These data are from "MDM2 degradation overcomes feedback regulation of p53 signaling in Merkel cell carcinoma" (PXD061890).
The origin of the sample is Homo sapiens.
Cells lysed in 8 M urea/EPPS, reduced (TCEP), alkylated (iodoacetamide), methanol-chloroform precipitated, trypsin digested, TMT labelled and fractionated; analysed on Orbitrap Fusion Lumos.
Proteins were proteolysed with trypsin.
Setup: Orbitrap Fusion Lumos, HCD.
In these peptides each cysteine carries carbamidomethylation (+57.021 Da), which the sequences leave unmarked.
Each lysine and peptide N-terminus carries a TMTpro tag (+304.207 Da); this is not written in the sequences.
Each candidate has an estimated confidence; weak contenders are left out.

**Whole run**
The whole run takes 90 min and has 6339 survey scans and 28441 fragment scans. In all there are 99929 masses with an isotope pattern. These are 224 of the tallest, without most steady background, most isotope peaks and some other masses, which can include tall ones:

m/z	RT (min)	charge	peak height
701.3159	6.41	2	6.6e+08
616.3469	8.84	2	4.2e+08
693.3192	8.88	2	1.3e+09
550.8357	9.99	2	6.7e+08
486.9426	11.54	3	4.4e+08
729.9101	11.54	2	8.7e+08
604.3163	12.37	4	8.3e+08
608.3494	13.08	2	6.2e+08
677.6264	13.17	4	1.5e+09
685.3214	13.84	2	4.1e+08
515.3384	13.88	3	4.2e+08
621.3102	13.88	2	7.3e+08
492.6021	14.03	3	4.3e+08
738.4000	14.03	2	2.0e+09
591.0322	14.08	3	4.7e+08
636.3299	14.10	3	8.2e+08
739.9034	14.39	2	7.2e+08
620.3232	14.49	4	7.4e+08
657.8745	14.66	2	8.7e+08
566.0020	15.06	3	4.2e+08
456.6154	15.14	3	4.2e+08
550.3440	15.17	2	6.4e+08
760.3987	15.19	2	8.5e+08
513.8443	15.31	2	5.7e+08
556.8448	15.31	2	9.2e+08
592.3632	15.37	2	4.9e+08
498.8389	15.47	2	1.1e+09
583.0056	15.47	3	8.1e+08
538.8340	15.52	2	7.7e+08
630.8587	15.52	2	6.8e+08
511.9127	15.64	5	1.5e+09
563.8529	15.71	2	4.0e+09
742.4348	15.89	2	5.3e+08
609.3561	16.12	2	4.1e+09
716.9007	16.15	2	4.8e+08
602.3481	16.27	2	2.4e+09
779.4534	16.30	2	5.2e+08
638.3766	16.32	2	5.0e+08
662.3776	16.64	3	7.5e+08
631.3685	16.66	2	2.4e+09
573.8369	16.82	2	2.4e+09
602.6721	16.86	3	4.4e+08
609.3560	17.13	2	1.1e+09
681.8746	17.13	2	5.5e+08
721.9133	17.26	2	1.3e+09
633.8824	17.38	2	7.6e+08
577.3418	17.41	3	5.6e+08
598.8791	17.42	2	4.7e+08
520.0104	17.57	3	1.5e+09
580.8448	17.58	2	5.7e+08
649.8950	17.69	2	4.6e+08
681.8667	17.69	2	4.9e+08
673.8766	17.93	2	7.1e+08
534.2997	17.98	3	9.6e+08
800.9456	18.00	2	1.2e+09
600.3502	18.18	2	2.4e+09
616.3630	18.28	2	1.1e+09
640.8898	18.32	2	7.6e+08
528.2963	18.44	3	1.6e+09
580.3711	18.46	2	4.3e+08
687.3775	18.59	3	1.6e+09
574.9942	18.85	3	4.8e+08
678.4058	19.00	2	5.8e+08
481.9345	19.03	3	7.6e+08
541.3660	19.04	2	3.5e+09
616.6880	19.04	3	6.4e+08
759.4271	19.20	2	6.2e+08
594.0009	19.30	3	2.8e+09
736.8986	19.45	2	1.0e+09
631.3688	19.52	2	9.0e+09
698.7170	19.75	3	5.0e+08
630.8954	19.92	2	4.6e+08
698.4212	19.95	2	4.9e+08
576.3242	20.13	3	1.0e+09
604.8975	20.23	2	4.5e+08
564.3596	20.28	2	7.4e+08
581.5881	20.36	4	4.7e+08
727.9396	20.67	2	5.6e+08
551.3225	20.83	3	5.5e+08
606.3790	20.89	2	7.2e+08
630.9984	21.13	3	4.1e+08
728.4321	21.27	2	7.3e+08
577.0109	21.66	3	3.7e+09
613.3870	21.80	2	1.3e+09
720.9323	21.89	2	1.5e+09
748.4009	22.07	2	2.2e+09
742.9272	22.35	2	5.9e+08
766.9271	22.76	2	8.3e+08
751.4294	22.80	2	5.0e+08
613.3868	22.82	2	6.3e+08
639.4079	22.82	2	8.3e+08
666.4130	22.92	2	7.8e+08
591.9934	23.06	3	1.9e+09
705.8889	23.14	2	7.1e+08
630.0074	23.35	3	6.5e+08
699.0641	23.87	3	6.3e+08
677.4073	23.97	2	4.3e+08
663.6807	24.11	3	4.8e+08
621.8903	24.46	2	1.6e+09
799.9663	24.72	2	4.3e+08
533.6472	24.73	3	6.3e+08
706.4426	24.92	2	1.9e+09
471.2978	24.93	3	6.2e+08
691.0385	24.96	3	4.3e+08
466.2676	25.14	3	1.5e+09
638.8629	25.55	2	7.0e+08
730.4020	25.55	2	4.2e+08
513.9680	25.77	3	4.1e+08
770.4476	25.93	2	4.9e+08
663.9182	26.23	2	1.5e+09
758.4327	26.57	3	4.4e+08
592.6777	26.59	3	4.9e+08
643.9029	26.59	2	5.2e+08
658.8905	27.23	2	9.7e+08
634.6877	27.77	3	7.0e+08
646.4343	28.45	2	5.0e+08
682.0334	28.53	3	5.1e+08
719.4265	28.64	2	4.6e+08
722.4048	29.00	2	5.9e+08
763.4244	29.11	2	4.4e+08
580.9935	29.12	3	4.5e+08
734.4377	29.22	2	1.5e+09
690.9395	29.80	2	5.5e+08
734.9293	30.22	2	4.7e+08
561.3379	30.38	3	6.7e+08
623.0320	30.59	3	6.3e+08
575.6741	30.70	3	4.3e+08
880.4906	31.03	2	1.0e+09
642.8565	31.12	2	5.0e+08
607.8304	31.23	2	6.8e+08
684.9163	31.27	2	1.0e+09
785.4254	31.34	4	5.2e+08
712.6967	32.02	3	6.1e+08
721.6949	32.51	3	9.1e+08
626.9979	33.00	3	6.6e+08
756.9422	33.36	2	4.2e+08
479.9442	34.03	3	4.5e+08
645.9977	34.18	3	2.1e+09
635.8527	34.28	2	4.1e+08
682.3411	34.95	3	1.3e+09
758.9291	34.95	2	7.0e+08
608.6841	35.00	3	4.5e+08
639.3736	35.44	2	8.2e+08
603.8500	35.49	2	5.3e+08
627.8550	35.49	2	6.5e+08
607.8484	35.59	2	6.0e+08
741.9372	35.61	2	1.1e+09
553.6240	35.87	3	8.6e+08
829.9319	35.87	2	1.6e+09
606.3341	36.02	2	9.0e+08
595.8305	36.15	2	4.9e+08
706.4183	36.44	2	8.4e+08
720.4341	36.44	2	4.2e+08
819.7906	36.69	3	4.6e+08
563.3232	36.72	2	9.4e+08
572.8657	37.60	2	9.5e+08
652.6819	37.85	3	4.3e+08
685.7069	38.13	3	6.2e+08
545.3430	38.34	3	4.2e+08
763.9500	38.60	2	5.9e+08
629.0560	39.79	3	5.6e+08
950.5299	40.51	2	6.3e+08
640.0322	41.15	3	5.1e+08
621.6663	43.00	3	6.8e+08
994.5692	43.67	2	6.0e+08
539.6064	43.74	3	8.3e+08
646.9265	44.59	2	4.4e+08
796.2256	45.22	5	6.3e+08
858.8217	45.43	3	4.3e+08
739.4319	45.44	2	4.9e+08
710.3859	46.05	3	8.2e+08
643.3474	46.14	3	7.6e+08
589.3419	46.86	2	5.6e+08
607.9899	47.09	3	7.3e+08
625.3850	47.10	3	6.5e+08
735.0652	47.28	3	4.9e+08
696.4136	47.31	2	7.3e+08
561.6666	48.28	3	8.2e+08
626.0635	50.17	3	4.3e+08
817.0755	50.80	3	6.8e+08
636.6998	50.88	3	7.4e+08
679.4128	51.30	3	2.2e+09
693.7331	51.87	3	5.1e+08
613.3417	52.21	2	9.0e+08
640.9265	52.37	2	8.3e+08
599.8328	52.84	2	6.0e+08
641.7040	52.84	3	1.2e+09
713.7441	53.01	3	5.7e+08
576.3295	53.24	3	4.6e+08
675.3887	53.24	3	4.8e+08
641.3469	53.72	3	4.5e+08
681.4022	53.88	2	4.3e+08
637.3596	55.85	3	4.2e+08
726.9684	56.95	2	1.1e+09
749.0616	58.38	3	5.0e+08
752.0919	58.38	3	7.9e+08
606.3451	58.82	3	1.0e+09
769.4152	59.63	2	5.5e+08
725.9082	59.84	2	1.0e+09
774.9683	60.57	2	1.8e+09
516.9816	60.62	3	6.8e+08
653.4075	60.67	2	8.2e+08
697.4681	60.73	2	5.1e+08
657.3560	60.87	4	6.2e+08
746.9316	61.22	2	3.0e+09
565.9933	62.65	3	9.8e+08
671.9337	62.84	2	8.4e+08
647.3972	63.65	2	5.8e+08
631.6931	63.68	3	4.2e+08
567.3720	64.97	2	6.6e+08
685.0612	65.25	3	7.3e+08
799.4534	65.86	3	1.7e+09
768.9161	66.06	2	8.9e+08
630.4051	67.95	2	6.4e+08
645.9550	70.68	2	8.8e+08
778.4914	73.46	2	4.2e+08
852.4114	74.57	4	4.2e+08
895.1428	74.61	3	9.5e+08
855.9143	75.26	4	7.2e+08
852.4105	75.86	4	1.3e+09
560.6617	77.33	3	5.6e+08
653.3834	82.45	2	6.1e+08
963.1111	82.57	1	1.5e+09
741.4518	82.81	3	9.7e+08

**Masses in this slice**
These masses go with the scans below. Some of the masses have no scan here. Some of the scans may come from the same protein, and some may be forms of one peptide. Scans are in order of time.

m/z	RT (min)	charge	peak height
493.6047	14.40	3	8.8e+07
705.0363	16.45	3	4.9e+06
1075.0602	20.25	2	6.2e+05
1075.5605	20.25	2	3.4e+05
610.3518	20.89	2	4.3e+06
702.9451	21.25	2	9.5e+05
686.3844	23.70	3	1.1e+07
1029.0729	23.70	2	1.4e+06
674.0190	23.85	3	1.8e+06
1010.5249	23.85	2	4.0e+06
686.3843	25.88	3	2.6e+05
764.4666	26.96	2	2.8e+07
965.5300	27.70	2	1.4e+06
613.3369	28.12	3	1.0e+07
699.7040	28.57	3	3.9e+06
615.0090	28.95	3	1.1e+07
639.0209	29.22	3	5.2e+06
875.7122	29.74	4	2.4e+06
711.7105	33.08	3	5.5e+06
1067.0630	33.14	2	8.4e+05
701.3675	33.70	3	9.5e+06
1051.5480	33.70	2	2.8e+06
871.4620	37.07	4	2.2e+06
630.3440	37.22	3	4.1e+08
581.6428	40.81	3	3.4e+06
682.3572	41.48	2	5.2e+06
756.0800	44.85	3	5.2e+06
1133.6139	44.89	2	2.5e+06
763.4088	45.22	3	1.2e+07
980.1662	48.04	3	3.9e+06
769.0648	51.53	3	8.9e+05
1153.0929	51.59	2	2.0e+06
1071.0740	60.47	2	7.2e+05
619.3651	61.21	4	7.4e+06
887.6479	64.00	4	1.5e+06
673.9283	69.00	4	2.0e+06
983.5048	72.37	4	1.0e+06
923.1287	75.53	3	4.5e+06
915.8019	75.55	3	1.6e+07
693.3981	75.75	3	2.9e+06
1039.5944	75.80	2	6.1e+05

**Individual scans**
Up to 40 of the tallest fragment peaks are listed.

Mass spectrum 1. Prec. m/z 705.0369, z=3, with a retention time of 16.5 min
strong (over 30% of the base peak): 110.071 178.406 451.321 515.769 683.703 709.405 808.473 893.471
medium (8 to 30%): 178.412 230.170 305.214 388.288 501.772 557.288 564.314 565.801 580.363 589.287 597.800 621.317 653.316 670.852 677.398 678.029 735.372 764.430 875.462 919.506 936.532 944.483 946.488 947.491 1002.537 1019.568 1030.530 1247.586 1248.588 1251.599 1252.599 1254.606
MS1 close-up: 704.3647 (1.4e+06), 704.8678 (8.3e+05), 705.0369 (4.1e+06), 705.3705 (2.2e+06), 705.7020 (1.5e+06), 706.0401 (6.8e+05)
Proposed sequence: CVISEHM(+15.99)QVEEK (99%)
Source protein: Gasdermin-E (GSDME, O60443)
Explained peaks: 893.47 [b5], 515.77 [b6++], 709.41 [y3], 683.70 [parent-CH4SO+++], 110.07 [imm H], 451.32 [y1], 808.47 [y4], 580.36 [y2], 677.40 [b3], 589.29 [b7++], 564.31 [b2], 1019.57 [y6-CH4SO], 653.32 [b8++], 936.53 [y5], 764.43 [b4], 875.46 [b5-H2O], 305.21 [whole tag], 919.51 [y5-NH3], 1002.54 [a6], 1030.53 [b6]

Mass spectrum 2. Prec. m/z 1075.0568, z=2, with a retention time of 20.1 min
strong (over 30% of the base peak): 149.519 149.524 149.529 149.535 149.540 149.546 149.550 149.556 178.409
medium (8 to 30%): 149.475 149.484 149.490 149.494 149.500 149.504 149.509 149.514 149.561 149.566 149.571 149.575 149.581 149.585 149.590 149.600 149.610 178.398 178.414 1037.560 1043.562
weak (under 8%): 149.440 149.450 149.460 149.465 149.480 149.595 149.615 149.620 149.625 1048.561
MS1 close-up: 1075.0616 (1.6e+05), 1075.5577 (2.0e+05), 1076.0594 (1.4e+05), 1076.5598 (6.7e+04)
Proposed sequence: SAQQESLPYNM(+15.99)EK (60%) / something unlisted (40%)
Source protein: Transport and Golgi organization protein 1 homolog (MIA3, Q5JRA6), if the peptide is right
Explained peaks: 1037.56 [y6-CH4SO], 1048.56 [b7]

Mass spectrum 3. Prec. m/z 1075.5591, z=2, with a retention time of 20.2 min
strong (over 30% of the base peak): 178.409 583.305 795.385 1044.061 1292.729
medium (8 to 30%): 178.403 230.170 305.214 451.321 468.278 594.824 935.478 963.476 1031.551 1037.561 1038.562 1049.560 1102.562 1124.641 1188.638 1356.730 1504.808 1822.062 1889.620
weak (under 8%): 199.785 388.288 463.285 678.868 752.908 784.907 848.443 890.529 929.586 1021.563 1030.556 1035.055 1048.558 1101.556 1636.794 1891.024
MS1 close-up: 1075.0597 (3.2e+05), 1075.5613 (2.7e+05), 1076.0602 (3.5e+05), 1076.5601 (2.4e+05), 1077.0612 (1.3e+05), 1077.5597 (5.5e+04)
Proposed sequence: SAQQESLPYNM(+15.99)EK at M+1 (75%) / something unlisted (25%)
Source protein: Transport and Golgi organization protein 1 homolog (MIA3, Q5JRA6), if the peptide is right
Explained peaks: 451.32 [y1], 1038.56 [y6-CH4SO isotope], 1102.56 [y6 isotope], 1037.56 [y6-CH4SO], 935.48 [b6], 1049.56 [b7 isotope], 1031.55 [b7-H2O isotope], 305.21 [whole tag], 1048.56 [b7], 848.44 [b5], 1101.56 [y6], 463.29 [b2], 1030.56 [b7-H2O]

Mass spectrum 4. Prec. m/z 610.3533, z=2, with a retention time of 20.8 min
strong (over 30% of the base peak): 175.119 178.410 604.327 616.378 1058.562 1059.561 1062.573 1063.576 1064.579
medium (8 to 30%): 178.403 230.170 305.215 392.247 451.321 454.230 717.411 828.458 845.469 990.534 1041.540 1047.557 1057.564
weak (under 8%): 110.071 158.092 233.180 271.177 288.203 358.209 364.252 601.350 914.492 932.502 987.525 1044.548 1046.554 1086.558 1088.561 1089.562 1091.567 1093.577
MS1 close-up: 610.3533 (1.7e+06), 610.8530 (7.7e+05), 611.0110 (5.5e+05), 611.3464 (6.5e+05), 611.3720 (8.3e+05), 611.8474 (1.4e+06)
Proposed sequence: SPDLQSLR (99%)
Source protein: Protein unc-13 homolog B (UNC13B, O14795) (or a close relative)
Explained peaks: 616.38 [y5], 604.33 [b3], 175.12 [y1], 392.25 [b1], 828.46 [y7], 717.41 [b4], 845.47 [b5], 454.23 [internal PDLQ], 305.22 [whole tag], 932.50 [b6], 914.49 [b6-H2O], 158.09 [y1-NH3], 358.21 [y3-NH3], 288.20 [y2], 601.35 [parent-H2O++], 271.18 [y2-NH3], 364.25 [a1]

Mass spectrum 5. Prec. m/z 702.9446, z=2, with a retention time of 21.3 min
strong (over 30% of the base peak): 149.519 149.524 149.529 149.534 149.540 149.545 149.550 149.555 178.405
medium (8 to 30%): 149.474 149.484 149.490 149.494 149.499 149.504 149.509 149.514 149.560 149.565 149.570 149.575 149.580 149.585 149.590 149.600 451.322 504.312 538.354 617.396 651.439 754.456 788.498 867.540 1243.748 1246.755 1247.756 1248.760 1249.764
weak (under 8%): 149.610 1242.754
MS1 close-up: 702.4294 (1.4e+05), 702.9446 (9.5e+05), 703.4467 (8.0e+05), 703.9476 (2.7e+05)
Proposed sequence: GAAIHISK (90%)
Source protein: Transport and Golgi organization protein 1 homolog (MIA3, Q5JRA6)
Explained peaks: 754.46 [b5], 538.35 [y2], 617.40 [b4], 788.50 [y4], 504.31 [b3], 651.44 [y3], 867.54 [b6], 451.32 [y1]

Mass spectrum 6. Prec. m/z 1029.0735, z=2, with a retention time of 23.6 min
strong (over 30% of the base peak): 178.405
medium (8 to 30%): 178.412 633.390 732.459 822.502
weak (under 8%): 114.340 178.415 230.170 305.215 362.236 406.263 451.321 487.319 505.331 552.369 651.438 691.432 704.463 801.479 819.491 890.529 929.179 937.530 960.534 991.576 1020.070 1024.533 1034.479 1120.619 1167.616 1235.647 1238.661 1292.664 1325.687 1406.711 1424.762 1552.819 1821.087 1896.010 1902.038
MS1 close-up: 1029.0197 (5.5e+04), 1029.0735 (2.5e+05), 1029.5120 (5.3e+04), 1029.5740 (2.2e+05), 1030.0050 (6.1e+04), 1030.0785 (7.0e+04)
Proposed sequence: TVQVSATEDGNVTK (99%)
Source protein: Gasdermin-E (GSDME, O60443)
Explained peaks: 822.50 [y5], 633.39 [b3], 732.46 [b4], 451.32 [y1], 1235.65 [b9], 552.37 [y2], 406.26 [b1], 505.33 [b2], 1325.69 [y10], 1020.07 [parent-H2O++], 1167.62 [y8], 819.49 [b5], 890.53 [b6], 991.58 [b7], 1424.76 [y11], 1406.71 [b11], 305.22 [whole tag], 1552.82 [y12], 651.44 [y3], 801.48 [b5-H2O], 937.53 [y6], 704.46 [a4], 487.32 [b2-H2O], 1238.66 [y9], 1292.66 [b10], 1120.62 [b8]

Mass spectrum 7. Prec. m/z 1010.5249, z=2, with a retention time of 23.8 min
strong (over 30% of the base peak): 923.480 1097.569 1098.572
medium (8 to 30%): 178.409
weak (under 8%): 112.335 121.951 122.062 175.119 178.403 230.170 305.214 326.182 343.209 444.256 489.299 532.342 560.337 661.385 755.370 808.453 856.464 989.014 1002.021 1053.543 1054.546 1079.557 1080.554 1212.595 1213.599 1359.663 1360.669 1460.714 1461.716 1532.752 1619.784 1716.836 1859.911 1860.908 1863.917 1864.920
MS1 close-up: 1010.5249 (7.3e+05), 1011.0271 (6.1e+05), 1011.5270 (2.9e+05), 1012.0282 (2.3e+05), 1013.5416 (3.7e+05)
Proposed sequence: PSATFDPGSGQQVTPAR (99%)
Source protein: Zinc finger protein castor homolog 1 (CASZ1, Q86V15)
Explained peaks: 1097.57 [y11], 923.48 [b6], 1002.02 [parent-NH3++], 560.34 [b3], 305.21 [whole tag], 343.21 [y3], 489.30 [b2], 661.39 [b4], 808.45 [b5], 444.26 [y4], 175.12 [y1], 326.18 [y3-NH3], 1212.60 [y12], 1079.56 [y11-H2O], 532.34 [a3], 1460.71 [y14], 856.46 [y8], 1359.66 [y13]

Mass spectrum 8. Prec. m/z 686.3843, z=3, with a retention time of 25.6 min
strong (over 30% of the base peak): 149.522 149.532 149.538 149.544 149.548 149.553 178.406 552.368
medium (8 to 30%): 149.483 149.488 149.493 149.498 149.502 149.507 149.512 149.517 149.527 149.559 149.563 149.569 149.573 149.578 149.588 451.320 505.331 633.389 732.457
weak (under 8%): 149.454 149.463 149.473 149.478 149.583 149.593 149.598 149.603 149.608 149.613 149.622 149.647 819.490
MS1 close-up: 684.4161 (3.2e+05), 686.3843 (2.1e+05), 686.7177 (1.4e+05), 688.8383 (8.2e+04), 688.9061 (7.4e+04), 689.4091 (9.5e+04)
Same neutral mass as scan 6, in a different charge state, but 2 min later. Recurring here: that scan's b2, b3, b4, b5, y1 and y2.
Proposed sequence: TVQVSATEDGNVTK (90%)
Source protein: Gasdermin-E (GSDME, O60443)
Explained peaks: 552.37 [y2], 633.39 [b3], 451.32 [y1], 505.33 [b2], 732.46 [b4], 819.49 [b5]

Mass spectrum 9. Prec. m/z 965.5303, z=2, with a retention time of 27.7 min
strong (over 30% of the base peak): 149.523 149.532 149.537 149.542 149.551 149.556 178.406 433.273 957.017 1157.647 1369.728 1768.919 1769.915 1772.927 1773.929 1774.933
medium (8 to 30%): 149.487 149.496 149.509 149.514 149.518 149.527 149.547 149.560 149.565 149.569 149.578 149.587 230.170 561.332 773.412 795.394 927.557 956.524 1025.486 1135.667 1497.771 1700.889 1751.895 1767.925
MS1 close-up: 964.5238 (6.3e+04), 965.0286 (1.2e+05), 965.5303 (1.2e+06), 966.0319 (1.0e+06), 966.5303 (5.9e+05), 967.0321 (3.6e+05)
Proposed sequence: QQPDTEAVLNGK with a sodium ion in place of a proton (+21.982 Da); the site is not settled (35%) / something unlisted (65%)
Source protein: Methylosome subunit pICln (CLNS1A, P54105), if the peptide is right
Explained peaks: 1369.73 [y10], 1157.65 [y8], 957.02 [parent-NH3++], 433.27 [b1], 561.33 [b2], 956.52 [parent-H2O++], 773.41 [b4], 1025.49 [b6]

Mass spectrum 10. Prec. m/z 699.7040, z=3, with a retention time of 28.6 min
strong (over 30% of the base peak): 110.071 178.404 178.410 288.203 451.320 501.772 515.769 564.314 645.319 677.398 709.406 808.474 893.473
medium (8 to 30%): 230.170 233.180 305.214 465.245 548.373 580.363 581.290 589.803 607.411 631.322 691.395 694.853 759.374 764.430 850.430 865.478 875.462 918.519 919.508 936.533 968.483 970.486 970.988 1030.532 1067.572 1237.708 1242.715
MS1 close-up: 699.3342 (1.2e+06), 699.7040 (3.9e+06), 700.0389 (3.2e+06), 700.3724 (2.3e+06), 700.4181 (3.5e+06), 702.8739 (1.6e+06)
Against scan 1, this peptide measures about 16.00 Da lighter. The peaks in common include that scan's b5, b6, b6++, y1, y2, y3, y4 and y5. Shifted by that mass, divided by the ion's charge: scan 1's b7++ to 581.29, b8++ to 645.32.
Proposed sequence: CVISEHMQVEEK (99%)
Source protein: Gasdermin-E (GSDME, O60443)
Explained peaks: 893.47 [b5], 515.77 [b6++], 110.07 [imm H], 709.41 [y3], 645.32 [b8++], 451.32 [y1], 808.47 [y4], 677.40 [b3], 564.31 [b2], 936.53 [y5], 580.36 [y2], 581.29 [b7++], 1067.57 [y6], 764.43 [b4], 875.46 [b5-H2O], 465.25 [b1], 1030.53 [b6], 919.51 [y5-NH3], 305.21 [whole tag], 865.48 [a5], 759.37 [b10++], 691.40 [y3-H2O], 918.52 [y5-H2O], 694.85 [b9++]

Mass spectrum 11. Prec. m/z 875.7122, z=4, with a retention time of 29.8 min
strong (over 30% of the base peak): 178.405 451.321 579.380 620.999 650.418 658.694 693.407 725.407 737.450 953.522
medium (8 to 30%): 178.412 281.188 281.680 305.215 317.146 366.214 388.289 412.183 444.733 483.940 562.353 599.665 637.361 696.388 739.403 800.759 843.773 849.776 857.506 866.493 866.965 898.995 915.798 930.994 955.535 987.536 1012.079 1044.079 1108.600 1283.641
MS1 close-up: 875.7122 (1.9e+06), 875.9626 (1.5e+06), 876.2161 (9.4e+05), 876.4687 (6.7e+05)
Proposed sequence: GM(+15.99)LHEEKPGEQILEGGSESESAQK at M+1 (95%)
Source protein: Transport and Golgi organization protein 1 homolog (MIA3, Q5JRA6)
Explained peaks: 451.32 [y1], 579.38 [y2], 725.41 [b7++], 737.45 [y4], 650.42 [y3], 621.00 [b11+++], 658.69 [b12+++], 953.52 [y6], 562.35 [y2-NH3], 739.40 [b14+++], 930.99 [b11++], 696.39 [b13+++], 987.54 [b12++], 866.49 [y5], 1283.64 [y10], 1108.60 [b14++], 483.94 [b7+++], 866.97 [b10++], 305.22 [whole tag], 1044.08 [b13++], 444.73 [b5++], 412.18 [internal PGEQ], 281.68 [y2-NH3++]

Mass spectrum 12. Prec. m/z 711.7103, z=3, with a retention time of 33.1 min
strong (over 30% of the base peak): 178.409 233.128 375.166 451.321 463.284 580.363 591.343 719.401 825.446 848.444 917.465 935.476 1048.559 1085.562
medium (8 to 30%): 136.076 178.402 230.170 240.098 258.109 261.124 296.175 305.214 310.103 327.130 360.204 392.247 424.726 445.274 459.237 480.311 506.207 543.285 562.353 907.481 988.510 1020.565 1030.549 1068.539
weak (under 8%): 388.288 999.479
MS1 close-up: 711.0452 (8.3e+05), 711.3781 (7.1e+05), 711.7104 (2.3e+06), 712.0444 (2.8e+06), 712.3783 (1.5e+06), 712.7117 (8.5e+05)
Proposed sequence: SAQQESLPYNMEK (99%)
Source protein: Transport and Golgi organization protein 1 homolog (MIA3, Q5JRA6)
Explained peaks: 591.34 [b3], 935.48 [b6], 917.47 [b6-H2O], 580.36 [y2], 463.28 [b2], 1085.56 [y6], 233.13 [internal PY-CO], 451.32 [y1], 825.45 [y4], 375.17 [internal PYN], 1048.56 [b7], 719.40 [b4], 848.44 [b5], 392.25 [b1], 1030.55 [b7-H2O], 261.12 [internal PY], 988.51 [y5], 543.29 [y6++], 1020.57 [a7], 240.10 [internal QE-H2O], 305.21 [whole tag], 1068.54 [y6-NH3], 562.35 [y2-H2O], 258.11 [internal QE], 506.21 [internal PYNM], 445.27 [b2-H2O], 136.08 [imm Y], 907.48 [a6]

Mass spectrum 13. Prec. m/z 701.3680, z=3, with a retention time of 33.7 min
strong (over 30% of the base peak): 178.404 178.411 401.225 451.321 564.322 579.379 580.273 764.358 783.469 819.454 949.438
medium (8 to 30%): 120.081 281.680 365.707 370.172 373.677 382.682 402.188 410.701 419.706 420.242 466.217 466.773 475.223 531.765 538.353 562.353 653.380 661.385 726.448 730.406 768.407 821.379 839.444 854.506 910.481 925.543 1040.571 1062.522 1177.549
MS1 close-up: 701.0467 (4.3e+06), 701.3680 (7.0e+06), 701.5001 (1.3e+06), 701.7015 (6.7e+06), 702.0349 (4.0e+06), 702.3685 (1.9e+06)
Proposed sequence: DCPSGQLDAAGFQK (99%)
Source protein: Neuronal calcium sensor 1 (NCS1, P62166)
Explained peaks: 580.27 [b2], 451.32 [y1], 783.47 [y4], 949.44 [b6], 579.38 [y2], 764.36 [b4], 821.38 [b5], 854.51 [y5], 562.35 [y2-NH3], 726.45 [y3], 120.08 [imm F], 1177.55 [b8], 420.24 [b1], 1062.52 [b7], 1040.57 [y7], 370.17 [internal PSGQ], 925.54 [y6], 281.68 [y2-NH3++]

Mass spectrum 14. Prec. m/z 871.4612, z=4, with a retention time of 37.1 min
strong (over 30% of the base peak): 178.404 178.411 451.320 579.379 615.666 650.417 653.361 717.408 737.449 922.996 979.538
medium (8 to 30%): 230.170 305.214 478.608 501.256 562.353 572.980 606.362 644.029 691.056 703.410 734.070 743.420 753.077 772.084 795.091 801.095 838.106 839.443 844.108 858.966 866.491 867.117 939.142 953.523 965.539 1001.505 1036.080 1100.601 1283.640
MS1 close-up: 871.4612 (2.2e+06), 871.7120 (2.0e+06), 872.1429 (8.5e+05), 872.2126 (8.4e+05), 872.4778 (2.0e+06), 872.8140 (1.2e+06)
Proposed sequence: GMLHEEKPGEQILEGGSESESAQK (99%)
Source protein: Transport and Golgi organization protein 1 homolog (MIA3, Q5JRA6)
Explained peaks: 717.41 [b7++], 451.32 [y1], 615.67 [b11+++], 579.38 [y2], 737.45 [y4], 650.42 [y3], 979.54 [b12++], 653.36 [b12+++], 923.00 [b11++], 691.06 [b13+++], 953.52 [y6], 734.07 [b14+++], 1036.08 [b13++], 562.35 [y2-NH3], 1100.60 [b14++], 858.97 [b10++], 572.98 [b10+++], 606.36 [b3], 866.49 [y5], 1283.64 [y10], 478.61 [b7+++], 753.08 [b15+++], 772.08 [b16+++], 501.26 [b6++], 743.42 [b4], 844.11 [b18+++], 1001.51 [b6], 801.10 [b17+++], 305.21 [whole tag]

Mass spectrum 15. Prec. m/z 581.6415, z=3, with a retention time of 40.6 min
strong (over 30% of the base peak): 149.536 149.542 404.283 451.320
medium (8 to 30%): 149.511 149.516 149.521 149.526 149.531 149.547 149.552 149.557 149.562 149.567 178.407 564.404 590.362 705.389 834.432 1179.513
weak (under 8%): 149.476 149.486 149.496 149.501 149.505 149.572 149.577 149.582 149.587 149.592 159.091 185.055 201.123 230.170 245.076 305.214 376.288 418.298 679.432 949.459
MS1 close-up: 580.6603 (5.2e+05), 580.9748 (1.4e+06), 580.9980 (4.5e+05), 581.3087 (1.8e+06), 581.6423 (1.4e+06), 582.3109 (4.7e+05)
Proposed sequence: VWDEDDDIK (99%)
Source protein: Protein unc-13 homolog B (UNC13B, O14795) (or a close relative)
Explained peaks: 451.32 [y1], 404.28 [b1], 705.39 [b3], 1179.51 [b7], 590.36 [b2], 564.40 [y2], 834.43 [b4], 305.21 [whole tag], 376.29 [a1], 679.43 [y3], 245.08 [internal DE], 159.09 [imm W], 949.46 [b5]

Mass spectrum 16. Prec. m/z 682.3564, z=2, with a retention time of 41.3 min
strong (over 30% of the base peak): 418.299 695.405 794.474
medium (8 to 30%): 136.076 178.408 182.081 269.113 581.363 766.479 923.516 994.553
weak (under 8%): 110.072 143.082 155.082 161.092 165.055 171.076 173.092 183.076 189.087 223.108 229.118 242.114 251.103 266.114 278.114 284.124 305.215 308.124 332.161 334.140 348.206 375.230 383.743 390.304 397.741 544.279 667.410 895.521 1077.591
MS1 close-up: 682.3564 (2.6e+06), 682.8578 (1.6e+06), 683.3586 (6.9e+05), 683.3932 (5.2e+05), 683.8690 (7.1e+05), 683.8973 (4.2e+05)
Proposed sequence: LYNVEATSY (99%)
Source protein: Complement C3 (C3, Q2UVX4, Bos taurus), a common contaminant
Explained peaks: 695.41 [b3], 794.47 [b4], 418.30 [b1], 923.52 [b5], 581.36 [b2], 269.11 [y2], 136.08 [imm Y], 182.08 [y1], 994.55 [b6], 766.48 [a4], 171.08 [internal TS-H2O], 161.09 [internal TS-CO], 278.11 [internal YN], 251.10 [y2-H2O], 229.12 [internal VE], 189.09 [internal TS], 390.30 [a1], 667.41 [a3], 895.52 [a5], 305.22 [whole tag], 173.09 [internal AT], 155.08 [internal AT-H2O], 1077.59 [b7-H2O]

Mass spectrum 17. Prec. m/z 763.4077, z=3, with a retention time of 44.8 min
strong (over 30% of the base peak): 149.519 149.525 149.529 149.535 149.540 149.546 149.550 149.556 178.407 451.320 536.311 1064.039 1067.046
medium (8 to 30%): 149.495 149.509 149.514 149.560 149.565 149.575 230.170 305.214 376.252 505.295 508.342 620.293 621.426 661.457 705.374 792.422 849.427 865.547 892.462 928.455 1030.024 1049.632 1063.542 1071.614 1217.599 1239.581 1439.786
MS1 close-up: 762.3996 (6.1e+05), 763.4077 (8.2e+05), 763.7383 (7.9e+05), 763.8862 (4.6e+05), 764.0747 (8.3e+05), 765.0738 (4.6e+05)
Proposed sequence: AEAEGSPAAEPSPFLGK plus a sodium ion in place of a proton (+21.982 Da), site not determined (90%)
Source protein: Zinc finger protein castor homolog 1 (CASZ1, Q86V15)
Explained peaks: 451.32 [y1], 508.34 [y2], 849.43 [b6], 305.21 [whole tag], 705.37 [b4], 505.30 [b2], 792.42 [y13++], 892.46 [y15++], 865.55 [y5], 1439.79 [y11], 621.43 [y3], 376.25 [b1], 1049.63 [y7], 1239.58 [b10]

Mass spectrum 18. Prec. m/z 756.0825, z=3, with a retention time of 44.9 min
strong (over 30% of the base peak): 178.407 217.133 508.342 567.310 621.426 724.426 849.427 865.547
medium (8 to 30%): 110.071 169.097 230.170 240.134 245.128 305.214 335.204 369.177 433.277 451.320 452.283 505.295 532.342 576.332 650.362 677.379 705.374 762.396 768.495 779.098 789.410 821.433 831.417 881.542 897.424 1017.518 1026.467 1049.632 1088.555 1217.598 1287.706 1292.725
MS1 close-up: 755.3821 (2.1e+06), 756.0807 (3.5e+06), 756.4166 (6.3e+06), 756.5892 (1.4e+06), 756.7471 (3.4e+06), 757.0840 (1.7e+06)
Against scan 17, the neutral mass is about 21.98 Da lighter. Shared peaks include scan 17's b2, b4, b6, y1, y2, y3, y5 and y7. Moved by the same mass: that scan's b10 to 1217.60.
Proposed sequence: AEAEGSPAAEPSPFLGK (99%)
Source protein: Zinc finger protein castor homolog 1 (CASZ1, Q86V15)
Explained peaks: 508.34 [y2], 849.43 [b6], 621.43 [y3], 865.55 [y5], 217.13 [internal PF-CO], 1049.63 [y7], 451.32 [y1], 433.28 [y5++], 831.42 [b6-H2O], 1217.60 [b10], 705.37 [b4], 1088.56 [b9], 762.40 [b5], 576.33 [b3], 245.13 [internal PF], 1017.52 [b8], 505.30 [b2], 369.18 [internal PAAE], 821.43 [a6], 768.50 [y4], 240.13 [internal PAA], 305.21 [whole tag], 169.10 [internal PA], 677.38 [a4]

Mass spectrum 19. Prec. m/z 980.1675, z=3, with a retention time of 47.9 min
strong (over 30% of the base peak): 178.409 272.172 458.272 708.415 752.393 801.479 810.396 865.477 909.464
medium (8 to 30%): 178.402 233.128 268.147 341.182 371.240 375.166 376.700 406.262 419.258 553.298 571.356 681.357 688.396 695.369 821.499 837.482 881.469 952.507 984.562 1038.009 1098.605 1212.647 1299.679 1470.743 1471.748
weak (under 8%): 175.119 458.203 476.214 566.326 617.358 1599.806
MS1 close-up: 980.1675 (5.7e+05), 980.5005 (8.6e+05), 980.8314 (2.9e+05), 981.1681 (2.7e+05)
Proposed sequence: TM(+15.99)QALPYNTQGNSNNYLHLSVPR (99%)
Source protein: Complement C3 (C3, Q2UVX4, Bos taurus), a common contaminant
Explained peaks: 865.48 [b5], 752.39 [b4], 801.48 [b5-CH4SO], 708.42 [y6], 272.17 [y2], 458.27 [y4], 571.36 [y5], 688.40 [b4-CH4SO], 1471.75 [y13 isotope], 1470.74 [y13], 681.36 [b3], 375.17 [internal PYN], 821.50 [y7], 1299.68 [y11], 553.30 [b2], 1098.61 [y9], 984.56 [y8], 837.48 [a5], 1212.65 [y10], 371.24 [y3], 406.26 [b1], 476.21 [internal PYNT], 617.36 [b3-CH4SO], 175.12 [y1]

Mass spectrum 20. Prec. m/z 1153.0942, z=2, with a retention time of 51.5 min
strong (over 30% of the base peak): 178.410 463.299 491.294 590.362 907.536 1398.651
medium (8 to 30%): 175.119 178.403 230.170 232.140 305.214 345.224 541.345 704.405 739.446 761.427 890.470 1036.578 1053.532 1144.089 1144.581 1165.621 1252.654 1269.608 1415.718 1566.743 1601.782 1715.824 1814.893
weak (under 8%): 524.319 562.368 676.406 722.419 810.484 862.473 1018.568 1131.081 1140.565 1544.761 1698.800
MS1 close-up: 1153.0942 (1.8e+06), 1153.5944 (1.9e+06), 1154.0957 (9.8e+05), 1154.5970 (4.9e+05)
Proposed sequence: WVNGEYSEEPAPTPVLGR (99%)
Source protein: Zinc finger protein castor homolog 1 (CASZ1, Q86V15)
Explained peaks: 907.54 [y9], 491.29 [b1], 590.36 [b2], 1398.65 [b9], 463.30 [a1], 1036.58 [y10], 1715.82 [y16], 1415.72 [y13], 890.47 [b5], 1144.58 [parent-NH3++], 739.45 [y7], 1252.65 [y12], 704.41 [b3], 1814.89 [y17], 541.35 [y5], 1601.78 [y15], 305.21 [whole tag], 1269.61 [b8], 1053.53 [b6], 1144.09 [parent-H2O++], 1165.62 [y11], 1566.74 [b11], 175.12 [y1], 345.22 [y3], 232.14 [y2], 761.43 [b4], 1140.57 [b7], 862.47 [a5], 562.37 [a2], 524.32 [y5-NH3], 1698.80 [y16-NH3], 1544.76 [y14], 810.48 [y8], 722.42 [y7-NH3], 676.41 [a3], 1018.57 [y10-H2O]

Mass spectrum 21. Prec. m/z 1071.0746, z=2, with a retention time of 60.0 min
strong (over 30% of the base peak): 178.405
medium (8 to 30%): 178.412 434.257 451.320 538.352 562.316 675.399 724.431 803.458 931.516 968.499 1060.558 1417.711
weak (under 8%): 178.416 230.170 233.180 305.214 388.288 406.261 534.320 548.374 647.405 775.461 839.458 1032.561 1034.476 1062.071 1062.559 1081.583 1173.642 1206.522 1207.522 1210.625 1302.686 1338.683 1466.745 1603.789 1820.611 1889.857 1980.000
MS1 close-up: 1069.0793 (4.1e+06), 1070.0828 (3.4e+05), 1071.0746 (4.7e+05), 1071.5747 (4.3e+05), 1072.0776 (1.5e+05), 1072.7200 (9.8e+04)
Proposed sequence: EQLQQEIEDWSK (99%)
Source protein: Transport and Golgi organization protein 1 homolog (MIA3, Q5JRA6)
Explained peaks: 724.43 [y3], 1060.56 [b6], 803.46 [b4], 538.35 [y2], 1417.71 [b9], 434.26 [b1], 968.50 [y5], 675.40 [b3], 451.32 [y1], 562.32 [b2], 931.52 [b5], 839.46 [y4], 1173.64 [b7], 1062.07 [parent-H2O++], 1081.58 [y6], 1210.63 [y7], 1302.69 [b8], 305.21 [whole tag], 1466.75 [y9], 406.26 [a1], 1338.68 [y8], 647.41 [a3], 534.32 [a2], 1062.56 [parent-NH3++], 775.46 [a4], 1032.56 [a6], 1603.79 [b10]

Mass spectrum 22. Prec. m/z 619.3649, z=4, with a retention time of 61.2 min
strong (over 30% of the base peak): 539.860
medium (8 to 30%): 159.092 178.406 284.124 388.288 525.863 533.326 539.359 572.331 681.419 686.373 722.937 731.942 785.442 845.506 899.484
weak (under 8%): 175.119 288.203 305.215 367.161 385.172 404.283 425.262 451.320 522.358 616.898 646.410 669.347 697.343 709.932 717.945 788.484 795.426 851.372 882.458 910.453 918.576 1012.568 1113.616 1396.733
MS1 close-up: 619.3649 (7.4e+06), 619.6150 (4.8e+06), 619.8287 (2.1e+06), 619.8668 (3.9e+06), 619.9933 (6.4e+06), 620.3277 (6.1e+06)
Proposed sequence: VELKPGETLNVNFHLR (99%)
Source protein: Complement C3 (C3, Q2UVX4, Bos taurus), a common contaminant
Explained peaks: 539.86 [b4++], 899.48 [y7], 686.37 [y5], 731.94 [b8++], 681.42 [b7++], 785.44 [y6], 533.33 [b2], 722.94 [b8-H2O++], 572.33 [y4], 284.12 [internal PGE], 845.51 [b10++], 425.26 [y3], 385.17 [internal PGET], 1012.57 [y8], 882.46 [y7-NH3], 788.48 [b9++], 305.22 [whole tag], 646.41 [b3], 175.12 [y1], 404.28 [b1], 616.90 [b6++], 1396.73 [y12], 288.20 [y2], 669.35 [y5-NH3], 1113.62 [y9]

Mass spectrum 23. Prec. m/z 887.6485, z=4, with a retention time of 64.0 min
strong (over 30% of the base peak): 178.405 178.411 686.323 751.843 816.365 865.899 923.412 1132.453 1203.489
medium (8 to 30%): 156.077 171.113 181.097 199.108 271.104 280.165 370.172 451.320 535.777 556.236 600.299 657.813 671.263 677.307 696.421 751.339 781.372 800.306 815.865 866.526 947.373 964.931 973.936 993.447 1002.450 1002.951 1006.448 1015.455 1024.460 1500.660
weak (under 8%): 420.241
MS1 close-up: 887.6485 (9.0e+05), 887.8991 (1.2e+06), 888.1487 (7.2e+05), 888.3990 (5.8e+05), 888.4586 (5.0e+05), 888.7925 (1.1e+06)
Proposed sequence: DSIRDYEDGM(+15.99)EVDTTPTVAGQFEDADVDH (99%)
Source protein: Methylosome subunit pICln (CLNS1A, P54105)
Explained peaks: 816.37 [b11++], 751.84 [b10++], 923.41 [b13++], 865.90 [b12++], 1203.49 [y11], 1132.45 [y10], 1015.46 [b15-H2O++], 964.93 [b14-H2O++], 1024.46 [b15++], 973.94 [b14++], 947.37 [y8], 156.08 [y1], 271.10 [y2], 1500.66 [y14], 181.10 [internal TP-H2O], 556.24 [y5], 800.31 [y7], 671.26 [y6], 370.17 [y3], 171.11 [internal VA], 199.11 [internal TP], 420.24 [b1]

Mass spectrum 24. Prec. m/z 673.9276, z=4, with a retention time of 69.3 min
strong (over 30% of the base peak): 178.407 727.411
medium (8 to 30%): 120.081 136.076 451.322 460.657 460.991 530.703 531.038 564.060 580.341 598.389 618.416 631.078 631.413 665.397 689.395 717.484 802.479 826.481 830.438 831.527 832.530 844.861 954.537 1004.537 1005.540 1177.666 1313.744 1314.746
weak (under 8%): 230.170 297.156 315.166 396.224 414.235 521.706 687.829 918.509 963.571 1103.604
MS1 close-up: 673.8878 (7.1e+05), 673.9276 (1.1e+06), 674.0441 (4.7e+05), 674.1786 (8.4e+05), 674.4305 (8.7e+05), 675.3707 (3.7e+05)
Proposed sequence: KKPLPLVSDLSLVQSR (90%)
Source protein: Protein unc-13 homolog B (UNC13B, O14795)
Explained peaks: 1005.54 [y9 isotope], 531.04 [b6+++ isotope], 460.99 [b4+++ isotope], 1004.54 [y9], 689.40 [y6], 460.66 [b4+++], 530.70 [b6+++], 1314.75 [y12 isotope], 802.48 [y7], 1313.74 [y12], 631.08 [b9+++], 1103.60 [y10]

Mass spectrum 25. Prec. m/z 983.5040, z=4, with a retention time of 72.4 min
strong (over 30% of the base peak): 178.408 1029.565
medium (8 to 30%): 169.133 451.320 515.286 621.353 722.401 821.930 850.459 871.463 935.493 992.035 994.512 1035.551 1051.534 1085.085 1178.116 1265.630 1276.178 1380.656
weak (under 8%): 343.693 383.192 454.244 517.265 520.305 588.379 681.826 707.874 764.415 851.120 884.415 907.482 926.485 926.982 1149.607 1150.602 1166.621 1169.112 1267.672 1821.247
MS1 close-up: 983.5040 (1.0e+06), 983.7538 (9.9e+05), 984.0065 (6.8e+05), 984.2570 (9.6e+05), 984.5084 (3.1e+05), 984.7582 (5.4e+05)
Proposed sequence: SQTTQGSGVDDPVGEVSIQVDLFTHPGTGEHK (99%)
Source protein: Protein unc-13 homolog B (UNC13B, O14795)
Explained peaks: 1029.57 [y7], 1035.55 [y16++], 1380.66 [b11], 850.46 [b5], 1178.12 [y19++], 722.40 [b4], 1276.18 [y21++], 451.32 [y1], 1051.53 [b8], 871.46 [y13++], 1085.09 [y17++], 821.93 [y12++], 515.29 [y7++], 1265.63 [b10], 935.49 [y14++], 994.51 [b7], 621.35 [b3], 992.04 [y15++], 1150.60 [b9], 1267.67 [y9], 383.19 [internal PVGE], 520.31 [b2], 907.48 [b6], 926.98 [y14-NH3++], 764.42 [y11++], 707.87 [y10++], 588.38 [y2], 1166.62 [y8], 851.12 [y21+++], 1149.61 [y18++], 926.49 [y14-H2O++], 1169.11 [y19-H2O++]

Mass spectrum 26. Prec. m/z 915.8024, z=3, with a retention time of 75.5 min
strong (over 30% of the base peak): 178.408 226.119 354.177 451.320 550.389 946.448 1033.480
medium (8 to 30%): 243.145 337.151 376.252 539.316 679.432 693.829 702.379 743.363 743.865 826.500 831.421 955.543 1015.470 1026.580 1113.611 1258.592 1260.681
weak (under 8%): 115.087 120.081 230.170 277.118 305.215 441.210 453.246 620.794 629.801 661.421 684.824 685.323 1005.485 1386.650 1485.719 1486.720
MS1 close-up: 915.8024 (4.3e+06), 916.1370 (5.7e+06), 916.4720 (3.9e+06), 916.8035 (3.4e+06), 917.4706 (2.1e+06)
Proposed sequence: AYYEDSPQQVFSAEFEVK (99%)
Source protein: Complement C3 (C3, Q2UVX4, Bos taurus), a common contaminant
Explained peaks: 1033.48 [b6], 451.32 [y1], 946.45 [b5], 354.18 [internal PQQ], 550.39 [y2], 226.12 [internal PQ], 826.50 [y4], 679.43 [y3], 702.38 [b3], 1015.47 [b6-H2O], 539.32 [b2], 831.42 [b4], 955.54 [y5], 1260.68 [y8], 1258.59 [b8], 1113.61 [y7], 1026.58 [y6], 376.25 [b1], 120.08 [imm F], 1386.65 [b9], 1005.49 [a6], 305.22 [whole tag], 1486.72 [b10 isotope], 453.25 [internal PQQV], 277.12 [internal EF], 661.42 [y3-H2O], 1485.72 [b10], 441.21 [internal SPQQ]

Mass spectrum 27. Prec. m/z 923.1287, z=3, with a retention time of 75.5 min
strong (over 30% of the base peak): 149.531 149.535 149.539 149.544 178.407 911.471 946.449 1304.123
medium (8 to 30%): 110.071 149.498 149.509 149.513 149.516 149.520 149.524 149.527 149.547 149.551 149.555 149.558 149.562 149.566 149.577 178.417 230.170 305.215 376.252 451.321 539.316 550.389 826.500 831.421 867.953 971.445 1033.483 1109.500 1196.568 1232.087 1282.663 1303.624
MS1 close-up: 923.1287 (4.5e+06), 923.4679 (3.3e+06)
Against scan 26, this peptide measures about 21.98 Da heavier. Shared peaks include scan 26's b1, b2, b4, b5, b6, y1, y2 and y4. Shifted by that mass: scan 26's y8 to 1282.66.
Proposed sequence: AYYEDSPQQVFSAEFEVK plus a sodium ion in place of a proton (+21.982 Da), site not determined (90%)
Source protein: Complement C3 (C3, Q2UVX4, Bos taurus), a common contaminant
Explained peaks: 946.45 [b5], 911.47 [y13++], 451.32 [y1], 376.25 [b1], 1033.48 [b6], 1282.66 [y8], 305.22 [whole tag], 550.39 [y2], 539.32 [b2], 1196.57 [y17++], 826.50 [y4], 867.95 [y12++], 831.42 [b4]

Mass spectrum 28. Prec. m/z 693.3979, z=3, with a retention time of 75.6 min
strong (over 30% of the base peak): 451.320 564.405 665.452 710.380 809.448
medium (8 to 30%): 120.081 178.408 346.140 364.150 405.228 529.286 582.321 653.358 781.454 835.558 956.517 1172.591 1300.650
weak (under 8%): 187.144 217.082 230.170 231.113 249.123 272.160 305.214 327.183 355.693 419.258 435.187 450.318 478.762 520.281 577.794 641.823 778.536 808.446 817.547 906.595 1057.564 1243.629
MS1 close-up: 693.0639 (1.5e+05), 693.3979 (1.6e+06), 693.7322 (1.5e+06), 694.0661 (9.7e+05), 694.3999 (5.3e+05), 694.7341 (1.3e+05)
Proposed sequence: NYAGVFTDAGLTLK (99%)
Source protein: Complement C3 (C3, Q2UVX4, Bos taurus), a common contaminant
Explained peaks: 809.45 [b5], 710.38 [b4], 451.32 [y1], 665.45 [y3], 564.41 [y2], 120.08 [imm F], 653.36 [b3], 956.52 [b6], 835.56 [y5], 781.45 [a5], 1300.65 [b10], 582.32 [b2], 346.14 [internal FTD-H2O], 364.15 [internal FTD], 1172.59 [b8], 778.54 [y4], 419.26 [b1], 231.11 [internal FT-H2O], 1243.63 [b9], 1057.56 [b7], 906.60 [y6], 217.08 [internal TD], 435.19 [internal FTDA], 305.21 [whole tag], 272.16 [internal GLT], 817.55 [y5-H2O], 249.12 [internal FT]

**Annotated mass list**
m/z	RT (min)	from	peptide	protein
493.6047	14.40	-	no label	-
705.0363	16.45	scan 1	CVISEHM(+15.99)QVEEK	GSDME
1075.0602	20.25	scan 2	SAQQESLPYNM(+15.99)EK (uncertain)	MIA3, if the peptide is right
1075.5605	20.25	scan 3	SAQQESLPYNM(+15.99)EK at M+1 (uncertain)	MIA3, if the peptide is right
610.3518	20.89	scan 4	SPDLQSLR	UNC13B (or a close relative)
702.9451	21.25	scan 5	GAAIHISK	MIA3
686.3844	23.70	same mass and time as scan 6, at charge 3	TVQVSATEDGNVTK	GSDME
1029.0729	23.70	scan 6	TVQVSATEDGNVTK	GSDME
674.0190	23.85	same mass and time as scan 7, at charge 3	PSATFDPGSGQQVTPAR	CASZ1
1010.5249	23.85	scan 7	PSATFDPGSGQQVTPAR	CASZ1
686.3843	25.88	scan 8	TVQVSATEDGNVTK	GSDME
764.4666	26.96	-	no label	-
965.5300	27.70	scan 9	QQPDTEAVLNGK and a sodium ion in place of a proton (+21.982 Da), position not fixed by the fragments (only a guess)	CLNS1A, if the peptide is right
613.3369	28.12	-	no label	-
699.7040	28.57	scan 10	CVISEHMQVEEK	GSDME
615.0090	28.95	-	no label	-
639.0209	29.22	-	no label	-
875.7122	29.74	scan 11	GM(+15.99)LHEEKPGEQILEGGSESESAQK at M+1	MIA3
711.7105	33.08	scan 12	SAQQESLPYNMEK	MIA3
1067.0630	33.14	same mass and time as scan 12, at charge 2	SAQQESLPYNMEK	MIA3
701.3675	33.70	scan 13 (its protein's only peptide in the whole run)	DCPSGQLDAAGFQK	NCS1 (rests on one peptide)
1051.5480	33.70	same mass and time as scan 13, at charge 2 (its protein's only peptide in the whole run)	DCPSGQLDAAGFQK	NCS1 (rests on one peptide)
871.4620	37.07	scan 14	GMLHEEKPGEQILEGGSESESAQK	MIA3
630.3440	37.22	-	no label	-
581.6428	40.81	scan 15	VWDEDDDIK	UNC13B (or a close relative)
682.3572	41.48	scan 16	LYNVEATSY	C3 of Bos taurus, a contaminant
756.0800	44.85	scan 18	AEAEGSPAAEPSPFLGK	CASZ1
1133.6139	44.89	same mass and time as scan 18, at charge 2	AEAEGSPAAEPSPFLGK	CASZ1
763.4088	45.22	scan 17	AEAEGSPAAEPSPFLGK with a sodium ion in place of a proton (+21.982 Da) (unlocalised)	CASZ1
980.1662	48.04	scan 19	TM(+15.99)QALPYNTQGNSNNYLHLSVPR	C3 of Bos taurus, a contaminant
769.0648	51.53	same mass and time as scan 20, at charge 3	WVNGEYSEEPAPTPVLGR	CASZ1
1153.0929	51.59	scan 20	WVNGEYSEEPAPTPVLGR	CASZ1
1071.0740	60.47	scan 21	EQLQQEIEDWSK	MIA3
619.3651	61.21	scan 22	VELKPGETLNVNFHLR	C3 of Bos taurus, a contaminant
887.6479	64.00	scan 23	DSIRDYEDGM(+15.99)EVDTTPTVAGQFEDADVDH	CLNS1A
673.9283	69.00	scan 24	KKPLPLVSDLSLVQSR	UNC13B
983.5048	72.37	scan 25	SQTTQGSGVDDPVGEVSIQVDLFTHPGTGEHK	UNC13B
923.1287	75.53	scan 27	AYYEDSPQQVFSAEFEVK with a sodium ion in place of a proton (+21.982 Da); the site is not settled	C3 of Bos taurus, a contaminant
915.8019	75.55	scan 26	AYYEDSPQQVFSAEFEVK	C3 of Bos taurus, a contaminant
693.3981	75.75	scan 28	NYAGVFTDAGLTLK	C3 of Bos taurus, a contaminant
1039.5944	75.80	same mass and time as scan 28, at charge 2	NYAGVFTDAGLTLK	C3 of Bos taurus, a contaminant

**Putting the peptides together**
- Scans 1, 6, 8 and 10: 2 peptides of Gasdermin-E (GSDME, O60443). These scans cover residues 168-179 and 190-203 of its 496 residues.
- Scans 4, 15, 24 and 25: 4 peptides of Protein unc-13 homolog B (UNC13B, O14795). These scans cover residues 422-437, 666-674, 1381-1388 and 1408-1439 of its 1591 residues. 2 of the peptides could also come from a close relative.
- Scans 5, 11, 12, 14 and 21: 4 peptides of Transport and Golgi organization protein 1 homolog (MIA3, Q5JRA6). These scans cover residues 530-561, 961-973 and 1361-1372 of its 1907 residues. Scans 2 and 3 may belong here too.
- Scans 7, 17, 18 and 20: 3 peptides of Zinc finger protein castor homolog 1 (CASZ1, Q86V15). These scans cover residues 91-108, 887-903 and 976-992 of its 1759 residues.
- Scans 16, 19, 22, 26, 27 and 28: 5 peptides of Complement C3 (C3, Q2UVX4, Bos taurus), a common contaminant. These scans cover residues 207-224, 438-476, 632-645 and 1226-1234 of its 1661 residues.